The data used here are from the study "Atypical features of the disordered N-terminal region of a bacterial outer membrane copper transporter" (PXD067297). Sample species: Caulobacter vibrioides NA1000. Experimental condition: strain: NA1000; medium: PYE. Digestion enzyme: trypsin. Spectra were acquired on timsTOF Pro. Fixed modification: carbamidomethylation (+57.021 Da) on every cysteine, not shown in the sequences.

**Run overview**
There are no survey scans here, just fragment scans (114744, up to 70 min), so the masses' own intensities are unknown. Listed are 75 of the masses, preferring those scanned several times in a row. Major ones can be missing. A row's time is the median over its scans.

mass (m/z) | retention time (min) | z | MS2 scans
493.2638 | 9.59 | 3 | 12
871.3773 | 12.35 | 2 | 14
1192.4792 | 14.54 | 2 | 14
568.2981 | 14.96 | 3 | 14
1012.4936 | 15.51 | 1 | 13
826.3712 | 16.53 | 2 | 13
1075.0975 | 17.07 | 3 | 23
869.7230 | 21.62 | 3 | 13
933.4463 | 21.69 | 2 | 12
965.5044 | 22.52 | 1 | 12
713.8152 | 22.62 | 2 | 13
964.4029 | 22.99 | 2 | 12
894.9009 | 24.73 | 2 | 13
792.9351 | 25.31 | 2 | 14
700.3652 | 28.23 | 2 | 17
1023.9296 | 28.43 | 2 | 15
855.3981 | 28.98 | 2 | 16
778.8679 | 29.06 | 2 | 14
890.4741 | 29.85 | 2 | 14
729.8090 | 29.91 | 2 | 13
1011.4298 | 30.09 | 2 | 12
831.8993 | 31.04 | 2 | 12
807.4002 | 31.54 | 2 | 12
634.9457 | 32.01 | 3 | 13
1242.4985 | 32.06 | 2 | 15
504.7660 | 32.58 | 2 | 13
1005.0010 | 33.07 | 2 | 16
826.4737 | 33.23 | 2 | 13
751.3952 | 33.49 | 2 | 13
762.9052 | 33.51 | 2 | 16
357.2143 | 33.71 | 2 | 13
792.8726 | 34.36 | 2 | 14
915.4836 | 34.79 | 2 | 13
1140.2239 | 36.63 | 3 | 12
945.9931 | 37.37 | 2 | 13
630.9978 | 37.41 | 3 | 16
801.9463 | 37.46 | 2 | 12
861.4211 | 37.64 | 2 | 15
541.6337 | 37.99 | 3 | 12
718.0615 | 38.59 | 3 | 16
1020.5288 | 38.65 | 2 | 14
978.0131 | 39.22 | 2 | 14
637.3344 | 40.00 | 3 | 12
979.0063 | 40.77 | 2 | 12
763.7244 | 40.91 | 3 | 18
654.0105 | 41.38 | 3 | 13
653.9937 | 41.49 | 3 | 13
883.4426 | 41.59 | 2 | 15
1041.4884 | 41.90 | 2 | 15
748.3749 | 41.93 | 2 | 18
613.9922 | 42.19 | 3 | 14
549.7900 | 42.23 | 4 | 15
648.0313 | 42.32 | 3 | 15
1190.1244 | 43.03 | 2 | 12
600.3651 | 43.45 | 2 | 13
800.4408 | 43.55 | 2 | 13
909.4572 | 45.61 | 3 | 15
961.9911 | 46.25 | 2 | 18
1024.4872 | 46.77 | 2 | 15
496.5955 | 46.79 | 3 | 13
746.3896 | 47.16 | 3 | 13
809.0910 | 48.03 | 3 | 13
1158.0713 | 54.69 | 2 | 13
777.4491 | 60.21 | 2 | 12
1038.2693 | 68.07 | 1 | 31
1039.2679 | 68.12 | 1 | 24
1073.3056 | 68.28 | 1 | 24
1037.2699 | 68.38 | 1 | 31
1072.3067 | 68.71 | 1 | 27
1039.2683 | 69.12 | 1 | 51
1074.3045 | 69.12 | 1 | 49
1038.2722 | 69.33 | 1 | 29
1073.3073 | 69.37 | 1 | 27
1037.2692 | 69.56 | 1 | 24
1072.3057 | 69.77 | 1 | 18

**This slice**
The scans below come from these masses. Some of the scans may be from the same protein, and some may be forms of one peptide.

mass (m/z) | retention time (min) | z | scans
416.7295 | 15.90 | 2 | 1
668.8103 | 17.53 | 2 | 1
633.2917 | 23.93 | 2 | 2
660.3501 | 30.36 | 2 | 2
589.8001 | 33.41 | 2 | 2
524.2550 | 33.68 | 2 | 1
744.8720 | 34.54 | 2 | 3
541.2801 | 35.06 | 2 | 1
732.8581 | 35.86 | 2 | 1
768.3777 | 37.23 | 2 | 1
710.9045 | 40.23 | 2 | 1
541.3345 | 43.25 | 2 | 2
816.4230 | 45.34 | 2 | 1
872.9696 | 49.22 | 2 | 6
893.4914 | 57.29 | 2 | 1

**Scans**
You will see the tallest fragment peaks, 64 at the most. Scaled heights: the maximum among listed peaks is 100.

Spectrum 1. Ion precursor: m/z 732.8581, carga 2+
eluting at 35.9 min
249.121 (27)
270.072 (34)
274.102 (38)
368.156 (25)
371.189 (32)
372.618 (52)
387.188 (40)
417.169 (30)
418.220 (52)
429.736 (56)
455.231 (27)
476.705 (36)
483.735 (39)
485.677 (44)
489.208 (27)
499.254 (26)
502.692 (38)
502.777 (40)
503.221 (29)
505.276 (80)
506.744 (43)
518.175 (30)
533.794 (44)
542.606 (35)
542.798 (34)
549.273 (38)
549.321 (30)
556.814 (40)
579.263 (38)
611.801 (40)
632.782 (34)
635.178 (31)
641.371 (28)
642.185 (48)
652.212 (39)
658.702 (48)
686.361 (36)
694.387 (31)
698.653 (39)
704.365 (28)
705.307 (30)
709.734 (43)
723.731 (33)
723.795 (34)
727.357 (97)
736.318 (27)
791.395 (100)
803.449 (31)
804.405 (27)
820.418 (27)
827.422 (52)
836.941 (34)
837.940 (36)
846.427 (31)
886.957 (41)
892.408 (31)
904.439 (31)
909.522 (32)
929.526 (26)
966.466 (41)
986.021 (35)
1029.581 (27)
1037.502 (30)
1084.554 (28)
Ranked matches:
  LEAGGAFDGGWVASK [uncertain]
Annotated peaks:
| m/z | ion |
|---|---|
| 371.19 | b4+ |
| 483.74 | y9++ |
| 499.25 | b6+ |
| 611.80 | y13++ |
| 686.36 | y7-H2O+ |
| 704.37 | y7+ |
| 966.47 | y9+ |
| 1037.50 | y10+ |

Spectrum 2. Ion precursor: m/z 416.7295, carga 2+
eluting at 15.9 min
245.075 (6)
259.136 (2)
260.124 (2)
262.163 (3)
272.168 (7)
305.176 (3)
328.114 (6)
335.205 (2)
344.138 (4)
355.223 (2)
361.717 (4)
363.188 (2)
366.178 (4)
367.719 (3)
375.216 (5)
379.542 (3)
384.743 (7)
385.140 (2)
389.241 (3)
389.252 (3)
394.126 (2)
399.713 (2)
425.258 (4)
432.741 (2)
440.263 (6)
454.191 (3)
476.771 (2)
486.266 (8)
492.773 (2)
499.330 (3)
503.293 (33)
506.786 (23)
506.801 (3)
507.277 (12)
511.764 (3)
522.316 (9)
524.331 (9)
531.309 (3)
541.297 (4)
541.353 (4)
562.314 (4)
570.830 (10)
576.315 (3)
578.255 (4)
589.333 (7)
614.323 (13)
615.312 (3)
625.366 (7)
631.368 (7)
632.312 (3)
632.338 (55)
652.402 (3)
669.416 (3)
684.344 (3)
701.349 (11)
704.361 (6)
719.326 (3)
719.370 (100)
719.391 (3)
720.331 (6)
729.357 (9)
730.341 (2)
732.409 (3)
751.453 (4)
Ranked matches:
  LSENLTR [secure]
Annotated peaks:
| m/z | ion |
|---|---|
| 259.14 | y2-NH3+ |
| 389.25 | y3+ |
| 486.27 | y4-NH3+ |
| 503.29 | y4+ |
| 614.32 | y5-H2O+ |
| 615.31 | y5-NH3+ |
| 632.34 | y5+ |
| 701.35 | y6-H2O+ |
| 719.37 | y6+ |

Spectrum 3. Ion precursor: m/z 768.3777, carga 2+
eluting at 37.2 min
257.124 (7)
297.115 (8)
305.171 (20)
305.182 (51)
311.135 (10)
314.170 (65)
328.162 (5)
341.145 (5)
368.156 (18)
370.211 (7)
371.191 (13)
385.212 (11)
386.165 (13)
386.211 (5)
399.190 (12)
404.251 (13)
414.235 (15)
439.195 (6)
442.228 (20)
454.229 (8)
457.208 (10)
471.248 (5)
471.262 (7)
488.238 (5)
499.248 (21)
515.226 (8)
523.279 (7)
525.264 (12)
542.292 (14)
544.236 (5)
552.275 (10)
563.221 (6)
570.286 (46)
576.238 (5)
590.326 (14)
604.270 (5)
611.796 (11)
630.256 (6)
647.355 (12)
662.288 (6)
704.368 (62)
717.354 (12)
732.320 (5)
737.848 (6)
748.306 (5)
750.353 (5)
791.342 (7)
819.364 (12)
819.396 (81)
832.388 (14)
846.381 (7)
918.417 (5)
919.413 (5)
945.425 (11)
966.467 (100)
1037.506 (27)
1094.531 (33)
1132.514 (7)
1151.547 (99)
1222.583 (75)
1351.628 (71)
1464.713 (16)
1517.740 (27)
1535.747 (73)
Ranked matches:
  ALEAGGAFDGGWVASK [secure]
Annotated peaks:
| m/z | ion |
|---|---|
| 257.12 | AGGA internal |
| 305.18 | y3+ |
| 314.17 | b3+ |
| 371.19 | LEAG internal |
| 385.21 | b4+ |
| 404.25 | y4+ |
| 414.24 | a5+ |
| 442.23 | b5+ |
| 499.25 | b6+ |
| 542.29 | a7+ |
| 552.28 | b7-H2O+ |
| 570.29 | b7+ |
| 590.33 | y5+ |
| 611.80 | y13++ |
| 647.36 | y6+ |
| 704.37 | y7+ |
| 717.35 | b8+ |
| 819.40 | y8+ |
| 832.39 | b9+ |
| 966.47 | y9+ |
| 1037.51 | y10+ |
| 1094.53 | y11+ |
| 1132.51 | b12+ |
| 1151.55 | y12+ |
| 1222.58 | y13+ |
| 1351.63 | y14+ |
| 1464.71 | y15+ |
| 1535.75 | precursor+ |

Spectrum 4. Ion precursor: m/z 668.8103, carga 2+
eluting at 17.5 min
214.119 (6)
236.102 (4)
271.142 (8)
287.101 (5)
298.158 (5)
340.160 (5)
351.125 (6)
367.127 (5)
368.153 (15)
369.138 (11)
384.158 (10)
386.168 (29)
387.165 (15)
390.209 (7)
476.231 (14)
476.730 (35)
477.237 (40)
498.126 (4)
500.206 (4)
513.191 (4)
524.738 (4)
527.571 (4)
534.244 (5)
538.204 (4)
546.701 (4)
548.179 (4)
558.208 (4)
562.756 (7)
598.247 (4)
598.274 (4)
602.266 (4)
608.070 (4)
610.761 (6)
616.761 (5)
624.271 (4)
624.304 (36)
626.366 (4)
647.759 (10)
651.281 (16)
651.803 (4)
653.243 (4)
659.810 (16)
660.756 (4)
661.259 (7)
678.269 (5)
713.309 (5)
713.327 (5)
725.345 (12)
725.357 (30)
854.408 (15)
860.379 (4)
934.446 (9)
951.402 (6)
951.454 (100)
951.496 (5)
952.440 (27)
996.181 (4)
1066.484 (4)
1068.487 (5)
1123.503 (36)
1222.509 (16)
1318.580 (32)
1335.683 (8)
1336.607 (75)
Ranked matches:
  VNGDPETFSSQR [secure]
Annotated peaks:
| m/z | ion |
|---|---|
| 214.12 | b2+ |
| 271.14 | b3+ |
| 287.10 | NGD internal |
| 368.15 | b4-H2O+ |
| 369.14 | b4-NH3+ |
| 386.17 | b4+ |
| 390.21 | y3+ |
| 476.23 | y8++ |
| 477.24 | y4+ |
| 524.74 | y9-H2O++ |
| 610.76 | y11-NH3++ |
| 624.30 | y5+ |
| 659.81 | precursor-H2O++ |
| 713.31 | b7+ |
| 725.36 | y6+ |
| 854.41 | y7+ |
| 860.38 | b8+ |
| 951.45 | y8+ |
| 1066.48 | y9+ |
| 1123.50 | y10+ |
| 1336.61 | precursor+ |

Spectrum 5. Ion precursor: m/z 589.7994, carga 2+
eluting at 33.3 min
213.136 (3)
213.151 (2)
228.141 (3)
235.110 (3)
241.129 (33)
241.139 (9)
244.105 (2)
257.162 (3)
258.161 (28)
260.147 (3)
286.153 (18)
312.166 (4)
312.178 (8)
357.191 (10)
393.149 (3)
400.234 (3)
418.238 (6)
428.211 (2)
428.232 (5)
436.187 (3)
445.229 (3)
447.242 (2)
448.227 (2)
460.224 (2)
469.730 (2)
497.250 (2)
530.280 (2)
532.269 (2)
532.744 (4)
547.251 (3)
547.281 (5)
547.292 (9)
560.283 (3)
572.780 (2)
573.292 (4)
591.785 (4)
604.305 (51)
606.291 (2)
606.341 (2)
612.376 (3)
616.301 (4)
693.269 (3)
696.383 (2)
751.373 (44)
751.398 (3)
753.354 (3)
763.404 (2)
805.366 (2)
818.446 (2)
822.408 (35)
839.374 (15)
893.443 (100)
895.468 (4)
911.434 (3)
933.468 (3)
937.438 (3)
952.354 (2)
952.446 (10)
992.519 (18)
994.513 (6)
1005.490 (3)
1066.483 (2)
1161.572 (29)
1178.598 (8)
Ranked matches:
  WVAAFGEATAR [secure]
Annotated peaks:
| m/z | ion |
|---|---|
| 258.16 | a2+ |
| 286.15 | b2+ |
| 357.19 | b3+ |
| 400.23 | y4-H2O+ |
| 418.24 | y4+ |
| 428.23 | b4+ |
| 547.28 | y5+ |
| 604.31 | y6+ |
| 751.37 | y7+ |
| 822.41 | y8+ |
| 893.44 | y9+ |
| 992.52 | y10+ |
| 1178.60 | precursor+ |

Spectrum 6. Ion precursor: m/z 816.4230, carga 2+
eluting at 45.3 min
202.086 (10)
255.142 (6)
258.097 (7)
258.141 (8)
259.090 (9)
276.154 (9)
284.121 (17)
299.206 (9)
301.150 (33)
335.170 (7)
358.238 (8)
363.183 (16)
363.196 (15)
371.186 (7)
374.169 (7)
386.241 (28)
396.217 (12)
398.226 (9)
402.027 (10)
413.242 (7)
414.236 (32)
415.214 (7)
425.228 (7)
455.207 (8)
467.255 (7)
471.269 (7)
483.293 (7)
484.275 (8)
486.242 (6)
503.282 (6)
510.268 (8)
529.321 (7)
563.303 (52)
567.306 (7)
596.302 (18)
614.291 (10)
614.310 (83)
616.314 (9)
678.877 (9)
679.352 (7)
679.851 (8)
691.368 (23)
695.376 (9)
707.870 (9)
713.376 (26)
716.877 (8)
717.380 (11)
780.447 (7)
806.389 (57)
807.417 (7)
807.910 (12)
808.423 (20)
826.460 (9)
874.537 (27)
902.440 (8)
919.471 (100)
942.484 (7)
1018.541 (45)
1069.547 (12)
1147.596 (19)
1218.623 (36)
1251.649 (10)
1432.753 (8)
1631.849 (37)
Ranked matches:
  AQTLAEVIDQSISEK [secure]
Annotated peaks:
| m/z | ion |
|---|---|
| 258.14 | y2-H2O+ |
| 276.15 | y2+ |
| 284.12 | b3-NH3+ |
| 301.15 | b3+ |
| 363.18 | y3+ |
| 386.24 | a4+ |
| 396.22 | b4-H2O+ |
| 413.24 | LAEV internal |
| 414.24 | b4+ |
| 467.26 | b5-H2O+ |
| 563.30 | y5+ |
| 596.30 | b6-H2O+ |
| 614.31 | b6+ |
| 691.37 | y6+ |
| 695.38 | b7-H2O+ |
| 707.87 | y13-H2O++ |
| 713.38 | b7+ |
| 716.88 | y13++ |
| 717.38 | y13++ iso1 |
| 806.39 | y7+ |
| 807.42 | precursor-H2O++ |
| 807.91 | precursor-NH3++ |
| 826.46 | b8+ |
| 902.44 | y8-NH3+ |
| 919.47 | y8+ |
| 1018.54 | y9+ |
| 1069.55 | b10+ |
| 1147.60 | y10+ |
| 1218.62 | y11+ |
| 1251.65 | b12-H2O+ |
| 1432.75 | y13+ |
| 1631.85 | precursor+ |

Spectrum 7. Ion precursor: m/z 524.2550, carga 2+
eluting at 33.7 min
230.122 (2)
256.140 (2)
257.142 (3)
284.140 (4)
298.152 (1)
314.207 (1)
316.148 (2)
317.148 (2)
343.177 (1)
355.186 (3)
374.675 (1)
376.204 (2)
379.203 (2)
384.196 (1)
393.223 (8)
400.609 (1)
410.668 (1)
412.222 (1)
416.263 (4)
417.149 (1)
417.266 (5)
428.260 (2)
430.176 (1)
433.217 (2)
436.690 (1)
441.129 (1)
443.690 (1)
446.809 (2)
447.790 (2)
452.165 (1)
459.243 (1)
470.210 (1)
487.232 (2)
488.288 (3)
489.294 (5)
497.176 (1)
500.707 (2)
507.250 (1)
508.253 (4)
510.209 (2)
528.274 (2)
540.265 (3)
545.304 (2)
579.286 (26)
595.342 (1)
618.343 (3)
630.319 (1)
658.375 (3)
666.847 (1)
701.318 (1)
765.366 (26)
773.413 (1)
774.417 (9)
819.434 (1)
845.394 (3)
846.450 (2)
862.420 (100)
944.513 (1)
Ranked matches:
  GQPWADFAR [secure]
Annotated peaks:
| m/z | ion |
|---|---|
| 284.14 | PW internal |
| 374.68 | y6-NH3++ |
| 393.22 | y3+ |
| 487.23 | y8-NH3++ |
| 508.25 | y4+ |
| 579.29 | y5+ |
| 765.37 | y6+ |
| 845.39 | y7-NH3+ |
| 862.42 | y7+ |

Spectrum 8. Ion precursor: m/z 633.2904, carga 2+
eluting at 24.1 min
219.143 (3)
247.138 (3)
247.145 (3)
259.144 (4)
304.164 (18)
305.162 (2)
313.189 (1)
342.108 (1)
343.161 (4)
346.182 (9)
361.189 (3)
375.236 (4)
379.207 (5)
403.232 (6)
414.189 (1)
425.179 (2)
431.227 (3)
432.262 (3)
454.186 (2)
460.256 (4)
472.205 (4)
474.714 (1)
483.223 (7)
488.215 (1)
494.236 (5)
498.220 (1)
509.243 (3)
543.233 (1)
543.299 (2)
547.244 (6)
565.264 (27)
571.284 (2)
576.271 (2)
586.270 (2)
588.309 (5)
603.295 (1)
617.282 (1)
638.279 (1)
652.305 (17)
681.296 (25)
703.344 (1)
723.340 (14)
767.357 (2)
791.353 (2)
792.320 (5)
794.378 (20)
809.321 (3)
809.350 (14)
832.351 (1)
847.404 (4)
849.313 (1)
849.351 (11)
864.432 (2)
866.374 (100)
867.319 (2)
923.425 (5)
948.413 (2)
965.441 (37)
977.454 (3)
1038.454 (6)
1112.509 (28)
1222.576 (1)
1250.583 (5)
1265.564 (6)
Ranked matches:
  GGLDEAASAN[Deamidated]GFR [secure]
Annotated peaks:
| m/z | ion |
|---|---|
| 305.16 | y2-NH3+ |
| 343.16 | b4+ |
| 379.21 | y3+ |
| 454.19 | b5-H2O+ |
| 472.21 | b5+ |
| 494.24 | y4+ |
| 543.23 | b6+ |
| 565.26 | y5+ |
| 576.27 | y11++ |
| 652.31 | y6+ |
| 723.34 | y7+ |
| 794.38 | y8+ |
| 923.43 | y9+ |
| 1038.45 | y10+ |

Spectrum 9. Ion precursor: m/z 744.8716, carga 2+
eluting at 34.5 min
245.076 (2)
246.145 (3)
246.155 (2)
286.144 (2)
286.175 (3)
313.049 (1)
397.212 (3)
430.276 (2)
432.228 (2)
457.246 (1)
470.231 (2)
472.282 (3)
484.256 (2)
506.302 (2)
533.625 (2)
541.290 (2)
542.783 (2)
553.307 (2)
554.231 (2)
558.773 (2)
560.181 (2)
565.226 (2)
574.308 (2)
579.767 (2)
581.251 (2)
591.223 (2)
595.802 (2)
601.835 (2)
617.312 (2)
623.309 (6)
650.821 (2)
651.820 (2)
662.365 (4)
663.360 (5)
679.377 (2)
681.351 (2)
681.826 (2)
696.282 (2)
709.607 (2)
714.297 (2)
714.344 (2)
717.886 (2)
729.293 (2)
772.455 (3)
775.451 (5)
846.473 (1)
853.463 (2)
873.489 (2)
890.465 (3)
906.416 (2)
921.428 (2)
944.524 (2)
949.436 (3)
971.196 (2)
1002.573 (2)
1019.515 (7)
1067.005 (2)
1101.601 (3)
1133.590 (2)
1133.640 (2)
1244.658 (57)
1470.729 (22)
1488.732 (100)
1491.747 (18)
Ranked matches:
  EDPKEDLMTAIAR [secure]
Annotated peaks:
| m/z | ion |
|---|---|
| 245.08 | b2+ |
| 246.16 | y2+ |
| 286.18 | TAI internal |
| 430.28 | y4+ |
| 470.23 | b4+ |
| 574.31 | y10++ |
| 581.25 | b5-H2O+ |
| 662.37 | y6+ |
| 696.28 | b6-H2O+ |
| 714.30 | b6+ |
| 714.34 | PKEDLM internal |
| 775.45 | y7+ |
| 890.47 | y8+ |
| 1019.52 | y9+ |
| 1244.66 | y11+ |
| 1488.73 | precursor+ |

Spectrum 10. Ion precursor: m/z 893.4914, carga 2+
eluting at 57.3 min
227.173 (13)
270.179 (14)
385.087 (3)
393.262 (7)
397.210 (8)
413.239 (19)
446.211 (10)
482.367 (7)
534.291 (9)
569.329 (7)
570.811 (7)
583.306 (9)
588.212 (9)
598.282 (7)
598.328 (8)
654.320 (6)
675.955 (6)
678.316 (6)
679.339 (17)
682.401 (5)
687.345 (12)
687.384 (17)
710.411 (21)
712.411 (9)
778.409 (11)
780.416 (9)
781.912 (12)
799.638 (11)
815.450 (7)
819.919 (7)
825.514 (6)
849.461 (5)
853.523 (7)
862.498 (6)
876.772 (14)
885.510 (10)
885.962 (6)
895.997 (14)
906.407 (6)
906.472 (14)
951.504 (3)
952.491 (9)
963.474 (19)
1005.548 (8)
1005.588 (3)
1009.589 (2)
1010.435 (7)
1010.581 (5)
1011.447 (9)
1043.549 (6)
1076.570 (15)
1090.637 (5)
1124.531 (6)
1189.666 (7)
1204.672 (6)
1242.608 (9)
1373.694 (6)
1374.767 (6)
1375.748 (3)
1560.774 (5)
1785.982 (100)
Ranked matches:
  LIADPSLLGGAVDEFIR [secure]
Annotated peaks:
| m/z | ion |
|---|---|
| 227.17 | b2+ |
| 397.21 | IADP internal |
| 413.24 | b4+ |
| 679.34 | y5+ |
| 687.38 | y13++ |
| 710.41 | b7+ |
| 778.41 | y6+ |
| 780.42 | y15++ |
| 849.46 | y7+ |
| 862.50 | b9-H2O+ |
| 906.47 | y8+ |
| 963.47 | y9+ |
| 1076.57 | y10+ |
| 1189.67 | y11+ |
| 1204.67 | b13-H2O+ |
| 1785.98 | precursor+ |

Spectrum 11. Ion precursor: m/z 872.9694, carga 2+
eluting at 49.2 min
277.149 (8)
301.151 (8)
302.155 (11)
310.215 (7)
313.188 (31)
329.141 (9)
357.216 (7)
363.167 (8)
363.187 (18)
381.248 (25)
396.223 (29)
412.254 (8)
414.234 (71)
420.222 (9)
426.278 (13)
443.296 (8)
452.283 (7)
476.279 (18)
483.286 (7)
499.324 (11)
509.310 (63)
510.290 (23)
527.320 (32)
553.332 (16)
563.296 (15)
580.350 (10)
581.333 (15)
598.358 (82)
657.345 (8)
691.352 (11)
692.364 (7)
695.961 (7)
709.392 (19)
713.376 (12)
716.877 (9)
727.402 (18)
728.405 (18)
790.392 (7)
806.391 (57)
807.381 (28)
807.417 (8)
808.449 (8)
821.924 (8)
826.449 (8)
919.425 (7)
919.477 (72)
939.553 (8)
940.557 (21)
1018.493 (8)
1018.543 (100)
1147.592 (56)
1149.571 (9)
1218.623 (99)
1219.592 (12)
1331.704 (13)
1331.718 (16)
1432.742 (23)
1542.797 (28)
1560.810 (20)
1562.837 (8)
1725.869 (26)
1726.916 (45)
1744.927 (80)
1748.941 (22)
Compared with scan 6, this peptide measures about 113.09 Da heavier. The peaks in common include that scan's y6+, y7+, y8+, y9+, y10+, y11+, y13+ and y13++. Shifted by that mass: scan 6's b3+ to 414.23 (b4+ here), b4+ to 527.32 (b5+ here), b6+ to 727.40 (b7+ here), b8+ to 939.55 (b9+ here).
Ranked matches:
  LAQTLAEVIDQSISEK [secure]
Annotated peaks:
| m/z | ion |
|---|---|
| 301.15 | AQT internal |
| 313.19 | b3+ |
| 363.19 | y3+ |
| 396.22 | b4-H2O+ |
| 414.23 | b4+ |
| 476.28 | y4+ |
| 499.32 | a5+ |
| 509.31 | b5-H2O+ |
| 510.29 | b5-NH3+ |
| 527.32 | b5+ |
| 563.30 | y5+ |
| 580.35 | b6-H2O+ |
| 581.33 | b6-NH3+ |
| 598.36 | b6+ |
| 657.35 | y12-H2O++ |
| 691.35 | y6+ |
| 709.39 | b7-H2O+ |
| 716.88 | y13++ |
| 727.40 | b7+ |
| 806.39 | y7+ |
| 807.42 | y15-H2O++ |
| 808.45 | b8-H2O+ |
| 919.48 | y8+ |
| 939.55 | b9+ |
| 1018.54 | y9+ |
| 1147.59 | y10+ |
| 1218.62 | y11+ |
| 1331.70 | y12+ |
| 1432.74 | y13+ |
| 1542.80 | y14-H2O+ |
| 1560.81 | y14+ |
| 1744.93 | precursor+ |

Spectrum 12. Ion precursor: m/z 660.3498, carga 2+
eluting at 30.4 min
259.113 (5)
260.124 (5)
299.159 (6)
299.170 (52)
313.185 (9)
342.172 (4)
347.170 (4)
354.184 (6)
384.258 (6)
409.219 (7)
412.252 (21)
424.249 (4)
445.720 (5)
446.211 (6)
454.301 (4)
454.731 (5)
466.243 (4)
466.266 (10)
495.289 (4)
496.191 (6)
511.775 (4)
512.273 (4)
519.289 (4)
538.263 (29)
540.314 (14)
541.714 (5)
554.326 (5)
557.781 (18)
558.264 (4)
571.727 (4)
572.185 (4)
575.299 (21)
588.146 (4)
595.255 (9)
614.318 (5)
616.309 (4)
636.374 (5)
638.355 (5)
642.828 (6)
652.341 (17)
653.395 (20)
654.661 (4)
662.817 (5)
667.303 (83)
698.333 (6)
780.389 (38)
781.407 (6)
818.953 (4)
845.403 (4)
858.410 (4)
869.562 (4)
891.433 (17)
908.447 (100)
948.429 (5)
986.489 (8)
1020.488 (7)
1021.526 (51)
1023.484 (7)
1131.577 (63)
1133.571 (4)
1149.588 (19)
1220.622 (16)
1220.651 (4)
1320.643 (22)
Ranked matches:
  VAQIQLEEAYR [secure]
Annotated peaks:
| m/z | ion |
|---|---|
| 299.17 | b3+ |
| 313.19 | AQI internal |
| 384.26 | a4+ |
| 409.22 | y3+ |
| 412.25 | b4+ |
| 445.72 | y7-H2O++ |
| 446.21 | y7-NH3++ |
| 454.73 | y7++ |
| 538.26 | y4+ |
| 540.31 | b5+ |
| 575.30 | y9++ |
| 636.37 | b6-NH3+ |
| 653.40 | b6+ |
| 667.30 | y5+ |
| 780.39 | y6+ |
| 891.43 | y7-NH3+ |
| 908.45 | y7+ |
| 1021.53 | y8+ |
| 1131.58 | y9-H2O+ |
| 1149.59 | y9+ |
| 1220.62 | y10+ |

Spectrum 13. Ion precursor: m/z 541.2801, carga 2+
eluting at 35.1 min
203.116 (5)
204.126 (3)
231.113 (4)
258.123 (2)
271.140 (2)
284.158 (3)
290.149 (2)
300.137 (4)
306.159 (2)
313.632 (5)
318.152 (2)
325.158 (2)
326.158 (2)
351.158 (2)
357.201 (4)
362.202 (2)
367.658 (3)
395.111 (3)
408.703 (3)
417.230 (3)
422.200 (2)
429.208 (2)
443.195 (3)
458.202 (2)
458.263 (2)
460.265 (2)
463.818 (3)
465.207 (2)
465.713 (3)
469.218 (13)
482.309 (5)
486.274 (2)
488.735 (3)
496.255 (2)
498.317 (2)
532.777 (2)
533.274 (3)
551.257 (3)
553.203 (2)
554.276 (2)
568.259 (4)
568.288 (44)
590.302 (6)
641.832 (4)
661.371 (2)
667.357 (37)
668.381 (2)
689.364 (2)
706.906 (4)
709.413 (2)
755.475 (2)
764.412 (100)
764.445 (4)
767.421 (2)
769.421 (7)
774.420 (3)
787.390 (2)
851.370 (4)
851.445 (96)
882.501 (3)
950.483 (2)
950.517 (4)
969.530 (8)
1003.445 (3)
Ranked matches:
  MVSPVVYMR [secure]
Annotated peaks:
| m/z | ion |
|---|---|
| 231.11 | b2+ |
| 284.16 | VSP internal |
| 290.15 | a3+ |
| 300.14 | b3-H2O+ |
| 306.16 | y2+ |
| 318.15 | b3+ |
| 469.22 | y3+ |
| 496.26 | b5-H2O+ |
| 532.78 | precursor-NH3++ |
| 551.26 | y4-NH3+ |
| 568.29 | y4+ |
| 590.30 | PVVYM internal |
| 667.36 | y5+ |
| 764.41 | y6+ |
| 851.45 | y7+ |
| 950.52 | y8+ |

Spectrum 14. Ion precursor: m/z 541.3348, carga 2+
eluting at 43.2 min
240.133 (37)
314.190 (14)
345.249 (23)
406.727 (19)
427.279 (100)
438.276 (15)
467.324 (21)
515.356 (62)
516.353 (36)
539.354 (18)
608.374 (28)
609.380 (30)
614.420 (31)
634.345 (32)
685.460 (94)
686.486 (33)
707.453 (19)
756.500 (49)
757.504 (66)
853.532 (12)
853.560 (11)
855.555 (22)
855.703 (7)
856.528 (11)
Ranked matches:
  DLPAAVVAVVK [secure]
Annotated peaks:
| m/z | ion |
|---|---|
| 240.13 | PAA internal |
| 345.25 | y3+ |
| 427.28 | y9++ |
| 515.36 | y5+ |
| 614.42 | y6+ |
| 685.46 | y7+ |
| 756.50 | y8+ |
| 853.56 | y9+ |

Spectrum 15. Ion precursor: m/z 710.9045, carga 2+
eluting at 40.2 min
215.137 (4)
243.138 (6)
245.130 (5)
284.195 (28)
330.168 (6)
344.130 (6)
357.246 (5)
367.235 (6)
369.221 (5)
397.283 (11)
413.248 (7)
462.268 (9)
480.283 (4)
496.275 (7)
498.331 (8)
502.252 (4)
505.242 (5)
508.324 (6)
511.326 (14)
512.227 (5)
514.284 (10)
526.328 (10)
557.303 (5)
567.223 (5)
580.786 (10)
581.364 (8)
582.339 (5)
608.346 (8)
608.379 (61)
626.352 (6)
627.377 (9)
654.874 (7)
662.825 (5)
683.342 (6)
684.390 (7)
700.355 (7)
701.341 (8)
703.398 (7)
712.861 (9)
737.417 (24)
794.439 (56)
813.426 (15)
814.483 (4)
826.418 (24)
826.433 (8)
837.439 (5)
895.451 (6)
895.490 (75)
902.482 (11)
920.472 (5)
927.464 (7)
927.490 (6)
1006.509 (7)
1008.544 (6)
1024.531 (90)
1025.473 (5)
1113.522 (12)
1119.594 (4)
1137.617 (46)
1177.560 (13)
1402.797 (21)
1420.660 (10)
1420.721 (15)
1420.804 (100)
Ranked matches:
  IGLLETGEPPGPLK [secure]
Annotated peaks:
| m/z | ion |
|---|---|
| 284.20 | b3+ |
| 357.25 | y3+ |
| 397.28 | b4+ |
| 462.27 | PPGPL internal |
| 498.33 | a5+ |
| 511.33 | y5+ |
| 526.33 | b5+ |
| 608.38 | y6+ |
| 627.38 | b6+ |
| 684.39 | b7+ |
| 737.42 | y7+ |
| 794.44 | y8+ |
| 813.43 | b8+ |
| 895.49 | y9+ |
| 1006.51 | y10-H2O+ |
| 1024.53 | y10+ |
| 1119.59 | y11-H2O+ |
| 1137.62 | y11+ |
| 1420.80 | precursor+ |

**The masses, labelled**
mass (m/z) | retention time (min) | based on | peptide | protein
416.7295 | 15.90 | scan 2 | LSENLTR | rsmB
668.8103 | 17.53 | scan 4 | VNGDPETFSSQR | Cytochrome P450 CypX (A0A0H3C733)
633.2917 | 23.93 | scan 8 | GGLDEAASAN[Deamidated]GFR | rsmB
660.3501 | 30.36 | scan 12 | VAQIQLEEAYR | Cytochrome P450 CypX (A0A0H3C733)
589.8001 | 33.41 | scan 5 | WVAAFGEATAR | rsmB
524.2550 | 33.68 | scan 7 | GQPWADFAR | Cytochrome P450 CypX (A0A0H3C733)
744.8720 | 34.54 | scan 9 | EDPKEDLMTAIAR | Cytochrome P450 CypX (A0A0H3C733)
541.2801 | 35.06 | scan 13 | MVSPVVYMR | Cytochrome P450 CypX (A0A0H3C733)
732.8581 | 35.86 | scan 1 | LEAGGAFDGGWVASK (uncertain) | Glutamate dehydrogenase/leucine dehydrogenase (A0A0H3CBC2), if the peptide is right
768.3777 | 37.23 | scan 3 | ALEAGGAFDGGWVASK | Glutamate dehydrogenase/leucine dehydrogenase (A0A0H3CBC2)
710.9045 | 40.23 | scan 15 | IGLLETGEPPGPLK | Type 1 glutamine amidotransferase (GATase1) domain protein (A0A0H3C3K7)
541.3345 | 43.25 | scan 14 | DLPAAVVAVVK | Uncharacterized protein (A0A0H3CB36)
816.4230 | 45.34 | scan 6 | AQTLAEVIDQSISEK | Glutamate dehydrogenase/leucine dehydrogenase (A0A0H3CBC2)
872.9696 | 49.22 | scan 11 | LAQTLAEVIDQSISEK | Glutamate dehydrogenase/leucine dehydrogenase (A0A0H3CBC2)
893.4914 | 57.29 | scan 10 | LIADPSLLGGAVDEFIR | Cytochrome P450 CypX (A0A0H3C733)

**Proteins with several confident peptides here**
- Scans 2, 5 and 8: 3 peptides of 16S rRNA m5C methyltransferase RsmB (rsmB, A0A0H3C582). These scans cover residues 27-39, 150-160 and 274-280 of its 429 residues.
- Scans 3, 6 and 11: 3 peptides of Glutamate dehydrogenase/leucine dehydrogenase (CCNA_02164, A0A0H3CBC2). These scans cover residues 299-314 and 318-333 of its 353 residues. Scan 1 may belong here too.
- Scans 4, 7, 9, 10, 12 and 13: 6 peptides of Cytochrome P450 CypX (CCNA_00995, A0A0H3C733). These scans cover residues 38-46, 77-88, 249-261, 310-335 and 400-410 of its 444 residues.